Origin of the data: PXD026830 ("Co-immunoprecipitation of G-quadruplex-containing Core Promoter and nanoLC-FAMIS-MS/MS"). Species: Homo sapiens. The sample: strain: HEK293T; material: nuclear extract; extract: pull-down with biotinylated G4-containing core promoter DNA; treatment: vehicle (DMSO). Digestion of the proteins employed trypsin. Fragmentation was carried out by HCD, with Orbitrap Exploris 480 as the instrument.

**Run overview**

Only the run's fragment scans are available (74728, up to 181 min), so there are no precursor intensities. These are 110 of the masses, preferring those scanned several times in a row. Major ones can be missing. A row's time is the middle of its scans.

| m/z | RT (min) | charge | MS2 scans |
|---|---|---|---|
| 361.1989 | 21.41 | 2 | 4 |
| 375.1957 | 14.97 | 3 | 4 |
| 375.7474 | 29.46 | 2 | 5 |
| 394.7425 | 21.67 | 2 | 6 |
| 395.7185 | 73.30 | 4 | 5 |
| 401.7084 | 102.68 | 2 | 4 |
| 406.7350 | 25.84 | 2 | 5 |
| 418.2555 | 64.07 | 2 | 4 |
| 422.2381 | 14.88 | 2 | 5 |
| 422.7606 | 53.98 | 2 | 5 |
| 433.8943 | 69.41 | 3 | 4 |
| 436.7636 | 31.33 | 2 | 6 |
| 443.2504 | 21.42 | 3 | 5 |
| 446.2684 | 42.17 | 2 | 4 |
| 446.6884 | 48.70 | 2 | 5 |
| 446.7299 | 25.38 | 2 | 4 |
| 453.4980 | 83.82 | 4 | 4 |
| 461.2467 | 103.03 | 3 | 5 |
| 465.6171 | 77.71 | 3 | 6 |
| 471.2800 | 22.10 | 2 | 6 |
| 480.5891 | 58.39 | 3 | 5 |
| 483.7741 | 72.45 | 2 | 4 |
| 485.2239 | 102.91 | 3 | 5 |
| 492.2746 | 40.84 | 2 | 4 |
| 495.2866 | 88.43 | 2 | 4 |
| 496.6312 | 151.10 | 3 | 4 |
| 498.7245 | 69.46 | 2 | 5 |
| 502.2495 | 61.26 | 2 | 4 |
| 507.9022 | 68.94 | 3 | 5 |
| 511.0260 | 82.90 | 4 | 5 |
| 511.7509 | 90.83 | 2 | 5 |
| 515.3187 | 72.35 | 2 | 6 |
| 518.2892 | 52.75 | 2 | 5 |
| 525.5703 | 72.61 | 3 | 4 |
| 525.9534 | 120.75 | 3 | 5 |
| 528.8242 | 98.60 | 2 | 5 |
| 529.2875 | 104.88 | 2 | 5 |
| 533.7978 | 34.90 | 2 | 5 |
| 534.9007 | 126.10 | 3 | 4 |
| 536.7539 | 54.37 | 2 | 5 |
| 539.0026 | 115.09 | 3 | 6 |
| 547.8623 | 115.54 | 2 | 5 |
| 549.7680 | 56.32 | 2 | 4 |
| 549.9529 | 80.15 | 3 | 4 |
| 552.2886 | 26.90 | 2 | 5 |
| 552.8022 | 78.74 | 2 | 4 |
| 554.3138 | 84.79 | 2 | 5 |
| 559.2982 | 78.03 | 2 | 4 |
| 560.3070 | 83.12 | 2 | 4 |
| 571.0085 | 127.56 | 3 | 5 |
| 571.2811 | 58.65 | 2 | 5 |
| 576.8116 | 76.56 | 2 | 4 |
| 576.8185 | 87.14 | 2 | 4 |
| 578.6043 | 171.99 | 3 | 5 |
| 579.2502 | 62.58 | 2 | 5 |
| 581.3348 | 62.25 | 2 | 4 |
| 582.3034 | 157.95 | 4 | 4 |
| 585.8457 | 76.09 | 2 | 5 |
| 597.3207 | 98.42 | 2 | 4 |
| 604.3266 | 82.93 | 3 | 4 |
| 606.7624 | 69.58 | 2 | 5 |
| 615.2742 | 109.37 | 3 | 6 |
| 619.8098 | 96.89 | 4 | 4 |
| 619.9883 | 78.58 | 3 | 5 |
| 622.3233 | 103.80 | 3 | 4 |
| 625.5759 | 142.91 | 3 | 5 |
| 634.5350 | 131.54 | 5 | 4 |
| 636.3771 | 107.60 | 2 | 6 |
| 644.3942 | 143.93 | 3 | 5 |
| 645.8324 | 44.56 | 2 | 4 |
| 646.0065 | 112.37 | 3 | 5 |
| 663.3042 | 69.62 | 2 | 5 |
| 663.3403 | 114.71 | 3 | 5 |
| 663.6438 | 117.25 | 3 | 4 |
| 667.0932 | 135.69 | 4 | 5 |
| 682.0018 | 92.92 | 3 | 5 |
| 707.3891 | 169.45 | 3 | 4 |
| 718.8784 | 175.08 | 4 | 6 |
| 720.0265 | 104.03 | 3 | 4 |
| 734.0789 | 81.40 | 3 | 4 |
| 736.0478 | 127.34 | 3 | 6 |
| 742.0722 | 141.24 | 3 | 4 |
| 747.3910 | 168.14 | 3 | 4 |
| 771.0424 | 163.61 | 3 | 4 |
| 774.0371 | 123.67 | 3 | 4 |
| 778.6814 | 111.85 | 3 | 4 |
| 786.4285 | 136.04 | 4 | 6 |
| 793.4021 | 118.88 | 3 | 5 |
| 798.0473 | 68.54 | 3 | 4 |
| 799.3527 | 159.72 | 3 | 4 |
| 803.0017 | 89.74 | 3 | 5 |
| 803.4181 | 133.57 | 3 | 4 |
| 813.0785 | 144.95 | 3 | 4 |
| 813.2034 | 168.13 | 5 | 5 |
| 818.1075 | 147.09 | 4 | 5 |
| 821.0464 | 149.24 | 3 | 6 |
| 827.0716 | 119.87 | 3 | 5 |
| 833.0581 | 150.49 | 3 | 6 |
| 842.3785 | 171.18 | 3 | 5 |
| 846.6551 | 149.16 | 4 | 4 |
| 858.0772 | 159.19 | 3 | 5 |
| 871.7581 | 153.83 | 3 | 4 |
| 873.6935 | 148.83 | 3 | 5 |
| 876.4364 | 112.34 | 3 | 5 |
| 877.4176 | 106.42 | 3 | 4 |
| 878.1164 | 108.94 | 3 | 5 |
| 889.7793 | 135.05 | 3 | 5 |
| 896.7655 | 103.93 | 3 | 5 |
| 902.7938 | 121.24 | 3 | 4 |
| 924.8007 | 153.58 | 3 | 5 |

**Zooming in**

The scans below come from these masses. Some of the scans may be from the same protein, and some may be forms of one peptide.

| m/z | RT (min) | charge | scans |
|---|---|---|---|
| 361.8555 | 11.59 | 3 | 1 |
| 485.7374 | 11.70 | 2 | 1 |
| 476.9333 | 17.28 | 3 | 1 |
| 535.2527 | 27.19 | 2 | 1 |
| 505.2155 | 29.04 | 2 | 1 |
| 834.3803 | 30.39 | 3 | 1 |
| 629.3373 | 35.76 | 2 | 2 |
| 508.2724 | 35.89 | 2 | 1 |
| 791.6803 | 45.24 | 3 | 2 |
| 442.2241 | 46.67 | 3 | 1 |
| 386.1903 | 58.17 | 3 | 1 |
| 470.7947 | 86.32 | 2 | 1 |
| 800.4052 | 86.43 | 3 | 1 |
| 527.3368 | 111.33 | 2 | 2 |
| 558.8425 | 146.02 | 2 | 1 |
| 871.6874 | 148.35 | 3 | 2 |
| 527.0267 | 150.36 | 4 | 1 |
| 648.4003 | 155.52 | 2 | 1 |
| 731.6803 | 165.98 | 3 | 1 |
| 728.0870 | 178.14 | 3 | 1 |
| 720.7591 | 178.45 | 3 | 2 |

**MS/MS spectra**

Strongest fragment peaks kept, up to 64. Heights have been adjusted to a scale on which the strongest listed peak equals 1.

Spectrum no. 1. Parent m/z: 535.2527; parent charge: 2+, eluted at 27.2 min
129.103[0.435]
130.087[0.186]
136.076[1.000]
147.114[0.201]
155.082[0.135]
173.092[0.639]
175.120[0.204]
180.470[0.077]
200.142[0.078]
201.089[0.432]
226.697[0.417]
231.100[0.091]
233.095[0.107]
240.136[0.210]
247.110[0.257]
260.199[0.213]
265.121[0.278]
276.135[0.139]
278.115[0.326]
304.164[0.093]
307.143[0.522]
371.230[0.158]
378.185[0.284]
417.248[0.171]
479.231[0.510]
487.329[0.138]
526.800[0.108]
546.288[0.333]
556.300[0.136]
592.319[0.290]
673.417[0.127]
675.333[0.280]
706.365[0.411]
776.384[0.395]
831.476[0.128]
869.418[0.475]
Peptide matches:
1. AEYNLTAC[Carbamidomethyl]K (confidence 99%)
Fragment ions:
136.076	immonium Y
173.092	a2
307.143	y2
479.231	y4
869.418	y7
129.103	y1-H2O
201.089	b2
706.365	y6
278.115	internal YN
592.319	y5
378.185	y3
147.114	y1
130.087	y1-NH3

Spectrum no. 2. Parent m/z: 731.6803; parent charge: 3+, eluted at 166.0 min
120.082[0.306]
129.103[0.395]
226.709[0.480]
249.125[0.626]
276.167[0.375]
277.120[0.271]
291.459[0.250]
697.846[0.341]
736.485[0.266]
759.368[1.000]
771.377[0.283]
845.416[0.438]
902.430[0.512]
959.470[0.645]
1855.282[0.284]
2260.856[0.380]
Peptide matches:
1. EFLDFFWDIAKPEQETR with a sodium ion in place of a proton (+21.982 Da) (unlocalised) (confidence 40%)
Fragment ions:
759.368	y6
249.125	a2
902.430	y14^2
276.167	y2
697.846	y11^2
120.082	immonium F
771.377	y12^2
277.120	b2

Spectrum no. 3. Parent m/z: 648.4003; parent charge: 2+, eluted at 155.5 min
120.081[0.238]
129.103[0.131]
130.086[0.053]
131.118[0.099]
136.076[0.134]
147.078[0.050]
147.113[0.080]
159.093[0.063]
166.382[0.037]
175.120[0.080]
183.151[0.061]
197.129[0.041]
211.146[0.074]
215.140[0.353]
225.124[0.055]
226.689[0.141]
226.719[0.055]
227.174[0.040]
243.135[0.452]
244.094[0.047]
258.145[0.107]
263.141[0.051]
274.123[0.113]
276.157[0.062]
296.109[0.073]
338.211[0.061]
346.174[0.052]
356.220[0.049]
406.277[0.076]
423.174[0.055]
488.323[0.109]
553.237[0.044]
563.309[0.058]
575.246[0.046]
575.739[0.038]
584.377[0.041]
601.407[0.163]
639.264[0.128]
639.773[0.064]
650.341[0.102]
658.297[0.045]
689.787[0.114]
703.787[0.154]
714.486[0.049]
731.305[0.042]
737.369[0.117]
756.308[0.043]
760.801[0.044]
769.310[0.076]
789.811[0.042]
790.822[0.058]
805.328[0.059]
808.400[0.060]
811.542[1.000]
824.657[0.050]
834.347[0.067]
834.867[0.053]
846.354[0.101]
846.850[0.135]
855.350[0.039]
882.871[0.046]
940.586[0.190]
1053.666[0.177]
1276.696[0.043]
Peptide matches:
1. ELLEPLLSIIR (confidence 99%)
Fragment ions:
811.542	y7
243.135	b2
215.140	a2
940.586	y8
1053.666	y9
601.407	y5
488.323	y4
175.120	y1
406.277	y7^2
211.146	internal PL
338.211	b3-H2O
183.151	internal PL-CO
225.124	b2-H2O
714.486	y6
356.220	b3
584.377	y5-NH3
227.174	internal LL

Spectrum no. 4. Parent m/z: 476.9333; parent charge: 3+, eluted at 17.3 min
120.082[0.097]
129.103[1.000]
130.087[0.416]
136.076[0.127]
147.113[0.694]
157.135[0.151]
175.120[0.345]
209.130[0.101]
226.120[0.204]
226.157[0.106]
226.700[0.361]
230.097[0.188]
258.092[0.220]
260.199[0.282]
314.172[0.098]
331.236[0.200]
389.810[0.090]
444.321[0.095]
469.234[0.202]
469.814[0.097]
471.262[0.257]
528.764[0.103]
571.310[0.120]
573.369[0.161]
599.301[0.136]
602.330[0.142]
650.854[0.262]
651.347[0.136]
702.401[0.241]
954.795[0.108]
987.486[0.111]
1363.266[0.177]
Peptide matches:
1. KPC[Carbamidomethyl]VNKEELALK (confidence 99%)
Fragment ions:
129.103	y1-H2O
147.113	y1
130.087	y1-NH3
260.199	y2
650.854	y11^2
471.262	prec-NH3^3
702.401	y6
258.092	internal PC[Carbamidomethyl]
331.236	y3
230.097	internal PC[Carbamidomethyl]-CO
573.369	y5
602.330	y10^2
599.301	b5
571.310	a5
226.157	b2
209.130	b2-NH3
314.172	internal ELA
444.321	y4

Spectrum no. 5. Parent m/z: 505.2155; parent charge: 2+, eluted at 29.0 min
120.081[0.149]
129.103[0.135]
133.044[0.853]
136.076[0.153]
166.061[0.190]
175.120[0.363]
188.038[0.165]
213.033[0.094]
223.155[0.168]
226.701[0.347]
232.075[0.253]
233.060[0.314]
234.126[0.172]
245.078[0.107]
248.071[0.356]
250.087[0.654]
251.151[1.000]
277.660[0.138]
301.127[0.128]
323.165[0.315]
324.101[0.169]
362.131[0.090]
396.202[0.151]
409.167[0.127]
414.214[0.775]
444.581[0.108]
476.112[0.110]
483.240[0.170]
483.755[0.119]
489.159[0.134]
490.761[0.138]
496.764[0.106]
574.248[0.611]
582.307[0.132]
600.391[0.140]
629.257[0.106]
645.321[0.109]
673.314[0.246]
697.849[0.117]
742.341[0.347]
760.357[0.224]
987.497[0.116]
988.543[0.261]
Peptide matches:
1. LHYC[Carbamidomethyl]VSC[Carbamidomethyl]A (confidence 98%)
Fragment ions:
251.151	b2
133.044	immonium C(cam)
414.214	b3
250.087	y2
574.248	b4
248.071	internal SC[Carbamidomethyl]
742.341	b6-H2O
232.075	y2-H2O
673.314	b5
760.357	b6
324.101	internal YC[Carbamidomethyl]
223.155	a2
136.076	immonium Y
396.202	b3-H2O
645.321	a5

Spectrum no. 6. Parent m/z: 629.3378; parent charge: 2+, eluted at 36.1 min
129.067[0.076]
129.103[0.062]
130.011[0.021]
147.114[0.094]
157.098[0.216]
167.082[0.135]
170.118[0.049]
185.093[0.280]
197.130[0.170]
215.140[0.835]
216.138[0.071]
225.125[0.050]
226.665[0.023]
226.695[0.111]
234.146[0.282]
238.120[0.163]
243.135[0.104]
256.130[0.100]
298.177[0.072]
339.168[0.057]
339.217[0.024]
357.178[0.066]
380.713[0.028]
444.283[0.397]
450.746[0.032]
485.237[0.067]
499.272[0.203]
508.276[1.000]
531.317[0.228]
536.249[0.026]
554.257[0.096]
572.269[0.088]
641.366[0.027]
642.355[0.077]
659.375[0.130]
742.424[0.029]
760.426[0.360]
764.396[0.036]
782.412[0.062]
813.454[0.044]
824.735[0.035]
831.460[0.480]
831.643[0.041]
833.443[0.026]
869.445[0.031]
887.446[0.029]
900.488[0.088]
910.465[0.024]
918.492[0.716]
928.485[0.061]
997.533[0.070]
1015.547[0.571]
Peptide matches:
1. EIPSATQSPISK (confidence 99%)
Fragment ions:
508.276	y10^2
215.140	a2
918.492	y9
1015.547	y10
831.460	y8
444.283	y4
760.426	y7
234.146	y2
185.093	internal PS
531.317	y5
157.098	internal PS-CO
499.272	y10-H2O^2
238.120	internal PSA-H2O
167.082	internal PS-H2O
659.375	y6
243.135	b2
256.130	internal PSA
147.114	y1
572.269	internal PSATQS
900.488	y9-H2O
298.177	internal IPS
216.138	y2-H2O
997.533	y10-H2O
485.237	internal PSATQ
357.178	internal PSAT
129.103	y1-H2O
225.125	b2-H2O
813.454	y8-H2O
450.746	y9-H2O^2
380.713	y7^2
641.366	y6-H2O

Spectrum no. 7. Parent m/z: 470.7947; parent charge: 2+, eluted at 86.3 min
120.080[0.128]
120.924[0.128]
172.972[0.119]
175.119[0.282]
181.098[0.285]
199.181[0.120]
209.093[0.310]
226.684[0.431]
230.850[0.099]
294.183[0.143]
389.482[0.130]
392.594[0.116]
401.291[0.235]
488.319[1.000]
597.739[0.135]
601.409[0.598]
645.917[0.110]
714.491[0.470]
Against scan 3, this peptide measures about 355.21 Da lighter. Recurring here: scan 3's y1, y4, y5 and y6.
Peptide matches:
1. EPLLSIIR (confidence 99%)
Fragment ions:
488.319	y4
601.409	y5
714.491	y6
209.093	b2-H2O
175.119	y1
401.291	y3

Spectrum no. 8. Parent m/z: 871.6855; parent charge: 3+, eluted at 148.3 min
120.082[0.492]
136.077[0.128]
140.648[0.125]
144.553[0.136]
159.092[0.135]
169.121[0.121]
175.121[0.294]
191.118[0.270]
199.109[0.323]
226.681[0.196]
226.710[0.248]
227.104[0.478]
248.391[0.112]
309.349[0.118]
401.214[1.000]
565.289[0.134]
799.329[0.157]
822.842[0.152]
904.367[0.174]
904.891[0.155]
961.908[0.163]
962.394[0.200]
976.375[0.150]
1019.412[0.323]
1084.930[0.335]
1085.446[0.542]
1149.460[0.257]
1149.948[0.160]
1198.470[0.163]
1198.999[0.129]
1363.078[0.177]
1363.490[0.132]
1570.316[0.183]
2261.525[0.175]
Peptide matches:
1. FAPEMDDYVGTFLEGC[Carbamidomethyl]QDDPER + a sodium ion in place of a proton (+21.982 Da) (site open) (confidence 40%)
Fragment ions:
401.214	y3
120.082	immonium F
227.104	internal PE
1084.930	y18^2
199.109	internal PE-CO
1019.412	y17^2
175.121	y1
191.118	a2
1149.460	y19^2
904.367	y15^2
961.908	y16^2
822.842	y14^2
976.375	y8
136.077	immonium Y

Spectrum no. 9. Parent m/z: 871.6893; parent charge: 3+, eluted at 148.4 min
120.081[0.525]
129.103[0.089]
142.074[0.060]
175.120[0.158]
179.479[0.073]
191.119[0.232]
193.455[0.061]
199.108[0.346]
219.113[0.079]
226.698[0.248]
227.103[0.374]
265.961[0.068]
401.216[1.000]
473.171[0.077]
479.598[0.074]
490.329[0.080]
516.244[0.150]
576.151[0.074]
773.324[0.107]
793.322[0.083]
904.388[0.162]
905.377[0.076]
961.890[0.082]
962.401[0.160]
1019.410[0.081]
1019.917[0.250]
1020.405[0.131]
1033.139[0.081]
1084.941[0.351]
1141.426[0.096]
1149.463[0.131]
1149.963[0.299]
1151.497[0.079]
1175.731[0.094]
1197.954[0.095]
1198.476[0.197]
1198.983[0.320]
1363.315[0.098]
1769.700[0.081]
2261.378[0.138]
Peptide matches:
1. FAPEMDDYVGTFLEGC[Carbamidomethyl]QDDPER and a sodium ion in place of a proton (+21.982 Da), position not fixed by the fragments (confidence 40%)
Fragment ions:
401.216	y3
120.081	immonium F
227.103	internal PE
1084.941	y18^2
199.108	internal PE-CO
1149.963	y19^2 13C
191.119	a2
904.388	y15^2
175.120	y1
516.244	y4
1149.463	y19^2
773.324	y13^2
1197.954	y20^2
961.890	y16^2
1019.410	y17^2
219.113	b2
473.171	internal PEMD

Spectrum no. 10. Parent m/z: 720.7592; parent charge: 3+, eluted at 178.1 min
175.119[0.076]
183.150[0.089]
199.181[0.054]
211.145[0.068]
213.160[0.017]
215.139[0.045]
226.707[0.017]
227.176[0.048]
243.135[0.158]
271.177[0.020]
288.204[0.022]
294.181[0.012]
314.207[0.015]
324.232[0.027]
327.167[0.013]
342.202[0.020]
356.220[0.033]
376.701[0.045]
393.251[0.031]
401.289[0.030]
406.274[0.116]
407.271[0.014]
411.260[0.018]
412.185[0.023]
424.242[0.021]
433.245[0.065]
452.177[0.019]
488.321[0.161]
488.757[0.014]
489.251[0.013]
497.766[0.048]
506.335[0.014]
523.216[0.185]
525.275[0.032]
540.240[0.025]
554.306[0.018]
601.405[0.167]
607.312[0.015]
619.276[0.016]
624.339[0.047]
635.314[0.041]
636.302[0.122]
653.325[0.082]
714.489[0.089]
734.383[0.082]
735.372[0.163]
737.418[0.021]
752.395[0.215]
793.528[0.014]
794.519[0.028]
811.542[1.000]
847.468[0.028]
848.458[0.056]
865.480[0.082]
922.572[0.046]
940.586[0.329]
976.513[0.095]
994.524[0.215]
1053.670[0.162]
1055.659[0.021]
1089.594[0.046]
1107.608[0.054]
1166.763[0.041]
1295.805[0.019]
Relative to scan 3, the neutral mass is about 864.47 Da heavier. The peaks in common include that scan's y1, y4, y5, y6, y7, y7^2, y8 and y9. Shifted by that mass: scan 3's b2 to 1107.608 (b10 here).
Peptide matches:
1. QPENALVLELLEPLLSIIR (confidence 99%)
Fragment ions:
811.542	y7
940.586	y8
752.395	b7
994.524	b9
523.216	b5-NH3
601.405	y5
735.372	b7-NH3
1053.670	y9
488.321	y4
243.135	internal LE
636.302	b6-NH3
406.274	y7^2
976.513	b9-H2O
183.150	internal PL-CO
714.489	y6
734.383	b7-H2O
653.325	b6
865.480	b8
175.119	y1
211.145	internal PL
848.458	b8-NH3
1107.608	b10
199.181	internal LL-CO
227.176	internal LL
624.339	internal PENALV
922.572	y8-H2O
1089.594	b10-H2O
215.139	internal LE-CO
635.314	b6-H2O
1166.763	y10
356.220	internal LEL
401.289	y3
847.468	b8-H2O
794.519	y7-NH3
324.232	internal PLL
540.240	b5
412.185	internal PENA
288.204	y2
271.177	y2-NH3
342.202	internal VLE
1295.805	y11
452.177	b4-NH3
411.260	internal PLLS
213.160	internal LV
314.207	internal LLS
793.528	y7-H2O
327.167	a3

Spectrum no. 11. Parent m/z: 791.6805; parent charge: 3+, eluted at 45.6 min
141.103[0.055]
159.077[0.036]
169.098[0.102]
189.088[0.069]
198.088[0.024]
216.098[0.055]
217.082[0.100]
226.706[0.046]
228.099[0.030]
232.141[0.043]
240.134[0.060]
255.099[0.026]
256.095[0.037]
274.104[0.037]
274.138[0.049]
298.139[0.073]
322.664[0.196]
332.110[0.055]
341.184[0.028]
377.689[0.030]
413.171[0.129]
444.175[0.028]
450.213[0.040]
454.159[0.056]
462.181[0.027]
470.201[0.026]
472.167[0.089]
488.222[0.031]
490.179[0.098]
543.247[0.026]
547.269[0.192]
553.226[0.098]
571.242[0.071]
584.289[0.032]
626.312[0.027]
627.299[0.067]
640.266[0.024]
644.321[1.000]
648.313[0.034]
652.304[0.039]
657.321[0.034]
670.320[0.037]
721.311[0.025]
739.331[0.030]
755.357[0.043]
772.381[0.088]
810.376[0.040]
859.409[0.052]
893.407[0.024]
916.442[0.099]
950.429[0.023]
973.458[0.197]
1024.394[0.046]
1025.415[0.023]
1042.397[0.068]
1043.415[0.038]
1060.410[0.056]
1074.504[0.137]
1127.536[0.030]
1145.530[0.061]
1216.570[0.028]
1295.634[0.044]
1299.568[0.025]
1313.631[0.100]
Peptide matches:
1. SEDGTPAEDGTPAATGGSQPPSMGR (confidence 99%)
Fragment ions:
644.321	y6
973.458	y10
322.664	y6^2
547.269	y5
1074.504	y11
413.171	internal PAED
169.098	internal PA
1313.631	y14
217.082	b2
916.442	y9
490.179	b5
472.167	b5-H2O
772.381	y7
298.139	internal PAE
571.242	internal PAEDGT
189.088	a2
1042.397	b11-H2O
627.299	y6-NH3
1145.530	y12
240.134	internal PAA
1060.410	b11
332.110	b3
216.098	internal SQ
141.103	internal PA-CO
859.409	y8
274.138	y5^2
1295.634	y14-H2O
232.141	y2
755.357	y7-NH3
450.213	y4
256.095	internal DGT-H2O
274.104	internal DGT
159.077	internal GT
648.313	y14-H2O^2
657.321	y14^2
377.689	y7-H2O^2
1127.536	y12-H2O
341.184	internal TPAA
1216.570	y13
626.312	y6-H2O
198.088	internal SQ-H2O
640.266	b7-H2O

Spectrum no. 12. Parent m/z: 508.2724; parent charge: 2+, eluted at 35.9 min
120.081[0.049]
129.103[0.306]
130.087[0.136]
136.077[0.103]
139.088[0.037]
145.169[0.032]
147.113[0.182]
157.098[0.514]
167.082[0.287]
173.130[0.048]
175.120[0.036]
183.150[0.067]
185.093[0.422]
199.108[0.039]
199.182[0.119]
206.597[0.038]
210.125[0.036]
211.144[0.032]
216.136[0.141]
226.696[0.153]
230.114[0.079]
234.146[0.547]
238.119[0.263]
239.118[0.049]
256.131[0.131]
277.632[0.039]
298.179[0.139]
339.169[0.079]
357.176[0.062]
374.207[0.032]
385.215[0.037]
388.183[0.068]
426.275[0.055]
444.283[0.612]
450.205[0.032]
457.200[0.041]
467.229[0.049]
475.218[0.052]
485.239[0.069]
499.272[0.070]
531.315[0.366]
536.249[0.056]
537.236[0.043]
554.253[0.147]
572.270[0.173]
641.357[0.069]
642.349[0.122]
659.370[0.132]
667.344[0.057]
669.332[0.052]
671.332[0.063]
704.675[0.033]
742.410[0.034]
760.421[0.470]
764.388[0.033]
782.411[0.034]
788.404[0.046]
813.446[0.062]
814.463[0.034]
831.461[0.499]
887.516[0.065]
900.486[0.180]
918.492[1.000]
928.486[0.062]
Against scan 6, this peptide measures about 242.13 Da lighter. The peaks in common include scan 6's y1, y2, y4, y5, y6, y7, y8 and y9.
Peptide matches:
1. PSATQSPISK (confidence 99%)
Fragment ions:
918.492	y9
444.283	y4
234.146	y2
157.098	a2
831.461	y8
760.421	y7
185.093	b2
531.315	y5
129.103	y1-H2O
167.082	b2-H2O
238.119	b3-H2O
147.113	y1
900.486	y9-H2O
572.270	b6
554.253	b6-H2O
216.136	y2-H2O
298.179	internal SPI
130.087	y1-NH3
659.370	y6
256.131	b3
642.349	y6-NH3
230.114	internal TQ
339.169	b4-H2O
499.272	prec-H2O^2
641.357	y6-H2O
485.239	b5
388.183	internal SATQ
183.150	internal PI-CO
813.446	y8-H2O
357.176	b4
426.275	y4-H2O
467.229	b5-H2O
742.410	y7-H2O
782.411	b8
764.388	b8-H2O
211.144	internal PI

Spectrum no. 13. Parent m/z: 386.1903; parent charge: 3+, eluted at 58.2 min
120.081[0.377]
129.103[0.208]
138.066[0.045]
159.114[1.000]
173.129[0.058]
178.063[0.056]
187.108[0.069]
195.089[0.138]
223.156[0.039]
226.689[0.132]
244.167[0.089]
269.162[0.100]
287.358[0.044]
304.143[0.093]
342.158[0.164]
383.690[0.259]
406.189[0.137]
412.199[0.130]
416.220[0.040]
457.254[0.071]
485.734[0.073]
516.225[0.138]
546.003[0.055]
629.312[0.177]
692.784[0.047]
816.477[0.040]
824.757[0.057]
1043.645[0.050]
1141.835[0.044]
Peptide matches:
1. SVFGHIC[Carbamidomethyl]SHL (confidence 99%)
Fragment ions:
159.114	a2
120.081	immonium F
383.690	y6^2
629.312	y5
342.158	internal FGH
195.089	internal GH
516.225	y4
412.199	y7^2
269.162	y2
485.734	y8^2
187.108	b2

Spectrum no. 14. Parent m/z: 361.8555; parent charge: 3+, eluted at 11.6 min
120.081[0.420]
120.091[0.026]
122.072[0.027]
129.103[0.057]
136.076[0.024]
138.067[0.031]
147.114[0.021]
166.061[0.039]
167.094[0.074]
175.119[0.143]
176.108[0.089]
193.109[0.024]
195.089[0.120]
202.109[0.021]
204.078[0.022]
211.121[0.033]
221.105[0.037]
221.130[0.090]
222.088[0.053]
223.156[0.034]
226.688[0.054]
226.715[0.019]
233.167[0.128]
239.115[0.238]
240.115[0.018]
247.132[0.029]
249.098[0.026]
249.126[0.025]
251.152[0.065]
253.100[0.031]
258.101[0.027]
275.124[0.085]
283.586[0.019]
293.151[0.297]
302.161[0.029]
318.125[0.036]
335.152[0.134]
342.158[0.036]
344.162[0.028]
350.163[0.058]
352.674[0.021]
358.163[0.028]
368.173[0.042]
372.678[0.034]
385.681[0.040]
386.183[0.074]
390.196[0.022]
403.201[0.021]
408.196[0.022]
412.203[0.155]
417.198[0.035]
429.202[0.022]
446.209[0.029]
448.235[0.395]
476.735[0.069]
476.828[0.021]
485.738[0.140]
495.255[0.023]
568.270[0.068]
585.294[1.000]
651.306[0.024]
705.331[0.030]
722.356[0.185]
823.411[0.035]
Peptide matches:
1. IFTHHLC[Carbamidomethyl]R (confidence 99%)
Fragment ions:
585.294	y4
120.081	immonium F
448.235	y3
293.151	y4^2
239.115	internal TH
722.356	y5
412.203	y6^2
175.119	y1
485.738	y7^2
335.152	y2
233.167	a2
221.130	internal FT-CO
275.124	internal HH
386.183	internal FTH
476.735	y7-H2O^2
568.270	y4-NH3
251.152	internal HL
368.173	internal FTH-H2O
221.105	internal TH-H2O
318.125	y2-NH3
823.411	y6
223.156	internal HL-CO
211.121	internal TH-CO
705.331	y5-NH3
247.132	internal HH-CO
249.126	internal FT
403.201	y6-H2O^2
240.115	internal TH 13C

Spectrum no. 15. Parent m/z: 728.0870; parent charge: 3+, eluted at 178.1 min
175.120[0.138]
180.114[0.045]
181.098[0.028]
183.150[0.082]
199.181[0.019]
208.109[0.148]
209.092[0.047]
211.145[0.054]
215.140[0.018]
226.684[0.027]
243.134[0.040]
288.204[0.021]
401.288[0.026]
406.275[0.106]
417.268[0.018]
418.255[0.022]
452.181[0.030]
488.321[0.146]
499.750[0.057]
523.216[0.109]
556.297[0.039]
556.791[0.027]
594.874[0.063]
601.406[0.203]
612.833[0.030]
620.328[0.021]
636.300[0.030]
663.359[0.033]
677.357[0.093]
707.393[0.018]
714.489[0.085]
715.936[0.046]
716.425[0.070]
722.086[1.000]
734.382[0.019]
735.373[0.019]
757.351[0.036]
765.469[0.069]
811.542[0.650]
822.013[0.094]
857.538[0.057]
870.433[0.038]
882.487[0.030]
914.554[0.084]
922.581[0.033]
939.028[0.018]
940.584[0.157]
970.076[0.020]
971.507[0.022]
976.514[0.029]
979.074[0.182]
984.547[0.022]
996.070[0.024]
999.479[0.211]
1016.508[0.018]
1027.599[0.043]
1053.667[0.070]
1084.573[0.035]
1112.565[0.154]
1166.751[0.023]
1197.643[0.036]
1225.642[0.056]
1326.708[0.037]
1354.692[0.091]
Relative to scan 10, this peptide measures about 21.98 Da heavier. Recurring here: that scan's y4, y5, y6, y7, y7^2, y8, y9 and y10. Shifted by that mass: scan 10's b9 to 1016.508.
Peptide matches:
1. QPENALVLELLEPLLSIIR plus a sodium ion in place of a proton (+21.982 Da), site not determined (confidence 90%)
Fragment ions:
722.086	prec-H2O^3
811.542	y7
999.479	b9-NH3
601.406	y5
979.074	y17^2
940.584	y8
1112.565	b10-NH3
208.109	b2-H2O
488.321	y4
175.120	y1
523.216	b5-NH3
406.275	y7^2
822.013	y14^2
1354.692	b12-NH3
714.489	y6
914.554	y16^2
183.150	internal PL-CO
1053.667	y9
765.469	y13^2
857.538	y15^2
1225.642	b11-NH3
211.145	internal PL
209.092	b2-NH3
715.936	y12^2
1027.599	y18^2
243.134	internal LE
922.581	y8-H2O
636.300	b6-NH3
452.181	b4-NH3
401.288	y3
1166.751	y10
288.204	y2
970.076	y17-H2O^2
734.382	b7-H2O
735.373	b7-NH3
215.140	internal LE-CO
1016.508	b9

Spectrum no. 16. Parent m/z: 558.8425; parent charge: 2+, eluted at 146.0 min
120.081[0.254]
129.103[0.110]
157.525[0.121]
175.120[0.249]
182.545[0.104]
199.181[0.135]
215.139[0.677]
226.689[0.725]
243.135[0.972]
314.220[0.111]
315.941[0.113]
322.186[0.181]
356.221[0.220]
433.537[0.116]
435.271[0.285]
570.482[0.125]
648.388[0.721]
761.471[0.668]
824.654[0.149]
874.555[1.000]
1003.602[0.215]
Peptide matches:
1. LELLNVLFR (confidence 99%)
Fragment ions:
874.555	y7
243.135	b2
648.388	y5
215.139	a2
761.471	y6
435.271	y3
120.081	immonium F
175.120	y1
356.221	b3
1003.602	y8
322.186	y2

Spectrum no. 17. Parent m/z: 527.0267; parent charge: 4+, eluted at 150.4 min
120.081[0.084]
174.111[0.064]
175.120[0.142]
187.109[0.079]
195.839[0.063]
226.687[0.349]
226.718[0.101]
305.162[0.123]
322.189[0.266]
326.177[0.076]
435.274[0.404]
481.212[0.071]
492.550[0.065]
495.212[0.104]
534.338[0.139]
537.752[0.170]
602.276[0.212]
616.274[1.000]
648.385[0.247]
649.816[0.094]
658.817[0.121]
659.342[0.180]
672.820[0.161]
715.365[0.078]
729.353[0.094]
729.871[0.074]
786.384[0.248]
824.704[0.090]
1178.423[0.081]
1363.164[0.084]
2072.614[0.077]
Peptide matches:
1. AQHQQALSSLELLNVLFR, carrying a calcium ion in place of two protons (+37.947 Da) at an undetermined site (confidence 40%)
Fragment ions:
616.274	b11^2
435.274	y3
322.189	y2
786.384	b14^2
648.385	y5
672.820	b12^2
175.120	y1
534.338	y4
305.162	y2-NH3
729.353	b13^2
120.081	immonium F

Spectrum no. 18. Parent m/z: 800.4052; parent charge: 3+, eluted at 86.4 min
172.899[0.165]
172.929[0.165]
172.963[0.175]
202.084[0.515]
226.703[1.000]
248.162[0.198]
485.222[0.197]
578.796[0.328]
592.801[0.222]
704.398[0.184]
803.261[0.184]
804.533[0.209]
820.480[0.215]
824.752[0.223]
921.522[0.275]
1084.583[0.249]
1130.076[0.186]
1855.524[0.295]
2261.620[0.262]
Peptide matches:
1. SNAPVHIDVGGHMYTSSLATLTK (confidence 90%)
Fragment ions:
202.084	b2
921.522	y9
1084.583	y10
592.801	b12^2
820.480	y8
248.162	y2

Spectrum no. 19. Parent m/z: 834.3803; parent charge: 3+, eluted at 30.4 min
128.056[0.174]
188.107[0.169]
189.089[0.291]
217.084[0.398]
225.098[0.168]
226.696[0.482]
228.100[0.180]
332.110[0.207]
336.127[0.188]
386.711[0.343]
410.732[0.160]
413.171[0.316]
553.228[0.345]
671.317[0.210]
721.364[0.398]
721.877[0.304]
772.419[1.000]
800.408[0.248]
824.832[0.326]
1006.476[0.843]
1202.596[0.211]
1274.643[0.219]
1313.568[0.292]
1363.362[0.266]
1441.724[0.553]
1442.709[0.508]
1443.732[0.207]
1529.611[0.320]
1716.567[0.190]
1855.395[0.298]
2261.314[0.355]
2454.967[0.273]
Compared with scan 11, this peptide measures about 128.10 Da heavier. Shared peaks include scan 11's b2 and b3. Moved by the same mass, divided by the ion's charge: that scan's y6 to 772.419 (y7 here), y6^2 to 386.711 (y7^2 here), y11 to 1202.596 (y12 here), y14 to 1441.724 (y15 here), y14^2 to 721.364 (y15^2 here).
Peptide matches:
1. SEDGTPAEDGTPAATGGSQPPSMGRK (confidence 90%)
Fragment ions:
772.419	y7
1006.476	y21^2
1441.724	y15
217.084	b2
721.364	y15^2
386.711	y7^2
413.171	internal PAED
189.089	a2
800.408	y17^2
1202.596	y12
332.110	b3

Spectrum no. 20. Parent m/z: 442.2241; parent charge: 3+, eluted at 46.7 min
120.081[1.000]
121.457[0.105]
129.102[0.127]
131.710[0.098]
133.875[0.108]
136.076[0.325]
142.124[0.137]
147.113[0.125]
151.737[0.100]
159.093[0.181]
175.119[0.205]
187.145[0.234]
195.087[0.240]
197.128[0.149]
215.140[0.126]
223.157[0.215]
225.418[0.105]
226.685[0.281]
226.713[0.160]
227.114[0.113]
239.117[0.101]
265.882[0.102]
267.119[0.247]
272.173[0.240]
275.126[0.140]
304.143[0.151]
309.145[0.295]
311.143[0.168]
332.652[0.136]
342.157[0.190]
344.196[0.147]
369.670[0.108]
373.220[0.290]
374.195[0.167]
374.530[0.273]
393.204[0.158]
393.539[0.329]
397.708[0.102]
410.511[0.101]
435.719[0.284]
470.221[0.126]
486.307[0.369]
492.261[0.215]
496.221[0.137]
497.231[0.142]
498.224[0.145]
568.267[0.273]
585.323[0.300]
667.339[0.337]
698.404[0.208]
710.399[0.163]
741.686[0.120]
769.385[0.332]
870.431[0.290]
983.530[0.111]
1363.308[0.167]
Peptide matches:
1. FGHIC[Carbamidomethyl]SHLTPR (confidence 99%)
Fragment ions:
120.081	immonium F
486.307	y4
373.220	y3
870.431	y7
435.719	y7^2
272.173	y2
492.261	y8^2
175.119	y1
342.157	b3
374.195	y9^3
710.399	y6
393.204	y10^3

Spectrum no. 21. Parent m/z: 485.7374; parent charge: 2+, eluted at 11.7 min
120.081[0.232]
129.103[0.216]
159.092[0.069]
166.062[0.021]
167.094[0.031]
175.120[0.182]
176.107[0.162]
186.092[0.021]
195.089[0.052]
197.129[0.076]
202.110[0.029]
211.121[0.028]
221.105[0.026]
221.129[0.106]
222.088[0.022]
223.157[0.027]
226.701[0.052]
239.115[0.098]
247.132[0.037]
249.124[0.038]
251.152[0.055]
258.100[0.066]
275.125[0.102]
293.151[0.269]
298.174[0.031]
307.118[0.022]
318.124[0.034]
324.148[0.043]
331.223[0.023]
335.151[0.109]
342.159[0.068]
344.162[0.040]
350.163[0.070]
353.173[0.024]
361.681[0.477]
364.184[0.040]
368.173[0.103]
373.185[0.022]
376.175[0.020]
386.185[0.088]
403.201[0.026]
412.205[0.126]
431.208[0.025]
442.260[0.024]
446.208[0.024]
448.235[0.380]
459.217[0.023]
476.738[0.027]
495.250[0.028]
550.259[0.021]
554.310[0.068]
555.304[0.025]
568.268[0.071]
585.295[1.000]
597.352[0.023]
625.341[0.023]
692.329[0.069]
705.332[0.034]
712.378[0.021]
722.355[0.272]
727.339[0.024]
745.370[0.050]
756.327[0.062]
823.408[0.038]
Compared with scan 14, the neutral mass is about 113.08 Da lighter. The peaks in common include that scan's y1, y2, y3, y4, y4^2, y5, y6 and y6^2.
Peptide matches:
1. FTHHLC[Carbamidomethyl]R (confidence 99%)
Fragment ions:
585.295	y4
361.681	y5^2
448.235	y3
722.355	y5
293.151	y4^2
120.081	immonium F
175.120	y1
412.205	y6^2
335.151	y2
221.129	a2
368.173	b3-H2O
275.125	internal HH
239.115	internal TH
386.185	b3
568.268	y4-NH3
251.152	internal HL
823.408	y6
249.124	b2
247.132	internal HH-CO
705.332	y5-NH3
318.124	y2-NH3
211.121	internal TH-CO
476.738	prec-H2O^2
223.157	internal HL-CO
403.201	y6-H2O^2
221.105	internal TH-H2O
431.208	y3-NH3
376.175	internal THH

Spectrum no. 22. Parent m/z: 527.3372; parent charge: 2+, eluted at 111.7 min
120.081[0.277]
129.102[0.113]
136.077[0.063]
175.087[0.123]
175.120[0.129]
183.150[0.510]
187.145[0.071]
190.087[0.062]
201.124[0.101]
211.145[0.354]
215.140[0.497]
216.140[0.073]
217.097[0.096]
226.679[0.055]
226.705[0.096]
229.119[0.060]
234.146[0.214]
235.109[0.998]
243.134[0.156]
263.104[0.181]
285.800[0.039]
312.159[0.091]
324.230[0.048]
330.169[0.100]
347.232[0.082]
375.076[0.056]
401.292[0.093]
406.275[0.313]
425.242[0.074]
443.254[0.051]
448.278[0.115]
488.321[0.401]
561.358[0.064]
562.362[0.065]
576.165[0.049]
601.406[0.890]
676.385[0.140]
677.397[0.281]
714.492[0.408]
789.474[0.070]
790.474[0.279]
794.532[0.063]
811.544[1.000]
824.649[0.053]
Relative to scan 7, this peptide measures about 113.09 Da heavier. The peaks in common include scan 7's y1, y3, y4, y5 and y6.
Peptide matches:
1. LEPLLSIIR (confidence 99%)
Fragment ions:
811.544	y7
601.406	y5
183.150	internal PL-CO
215.140	a2
714.492	y6
488.321	y4
211.145	internal PL
406.275	y7^2
243.134	b2
175.120	y1
201.124	internal LS
401.292	y3
324.230	internal PLL

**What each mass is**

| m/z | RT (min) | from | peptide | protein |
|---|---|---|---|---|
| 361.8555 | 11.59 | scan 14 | IFTHHLC[Carbamidomethyl]R | MYBBP1A |
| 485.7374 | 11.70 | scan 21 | FTHHLC[Carbamidomethyl]R | MYBBP1A |
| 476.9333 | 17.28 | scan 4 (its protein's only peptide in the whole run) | KPC[Carbamidomethyl]VNKEELALK | PNMA8A (rests on one peptide) |
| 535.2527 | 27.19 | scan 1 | AEYNLTAC[Carbamidomethyl]K | ZNF800 |
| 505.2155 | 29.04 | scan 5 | LHYC[Carbamidomethyl]VSC[Carbamidomethyl]A | RPS26P11 (or a close relative) |
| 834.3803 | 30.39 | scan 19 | SEDGTPAEDGTPAATGGSQPPSMGRK | MYBBP1A |
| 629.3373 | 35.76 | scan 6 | EIPSATQSPISK | MYBBP1A |
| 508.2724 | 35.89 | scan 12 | PSATQSPISK | MYBBP1A |
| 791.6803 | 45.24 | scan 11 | SEDGTPAEDGTPAATGGSQPPSMGR | MYBBP1A |
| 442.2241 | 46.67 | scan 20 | FGHIC[Carbamidomethyl]SHLTPR | MYBBP1A |
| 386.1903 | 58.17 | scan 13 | SVFGHIC[Carbamidomethyl]SHL | MYBBP1A |
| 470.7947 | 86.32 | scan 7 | EPLLSIIR | MYBBP1A |
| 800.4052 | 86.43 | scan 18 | SNAPVHIDVGGHMYTSSLATLTK | KCTD15 (or a close relative) |
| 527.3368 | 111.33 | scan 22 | LEPLLSIIR | MYBBP1A |
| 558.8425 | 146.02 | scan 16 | LELLNVLFR | MYBBP1A |
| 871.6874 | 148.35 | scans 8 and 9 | FAPEMDDYVGTFLEGC[Carbamidomethyl]QDDPER plus a sodium ion in place of a proton (+21.982 Da), site not determined (only a guess) | MYBBP1A, if the peptide is right |
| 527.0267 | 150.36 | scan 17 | AQHQQALSSLELLNVLFR plus a calcium ion in place of two protons (+37.947 Da), site not determined (only a guess) | MYBBP1A, if the peptide is right |
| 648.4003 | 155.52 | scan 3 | ELLEPLLSIIR | MYBBP1A |
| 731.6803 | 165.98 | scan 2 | EFLDFFWDIAKPEQETR with a sodium ion in place of a proton (+21.982 Da) (unlocalised) (only a guess) | MYBBP1A, if the peptide is right |
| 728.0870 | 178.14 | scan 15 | QPENALVLELLEPLLSIIR plus a sodium ion in place of a proton (+21.982 Da), site not determined | MYBBP1A |
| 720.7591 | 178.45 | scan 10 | QPENALVLELLEPLLSIIR | MYBBP1A |

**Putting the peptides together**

- Scans 3, 6, 7, 10, 11, 12, 13, 14, 15, 16, 19, 20, 21 and 22: 13 peptides of Myb-binding protein 1A (MYBBP1A, Q9BQG0). These scans cover residues 672-684, 839-857, 878-885, 1086-1094, 1156-1167 and 1186-1211 of its 1328 residues. Scans 2, 8, 9 and 17 may belong here too.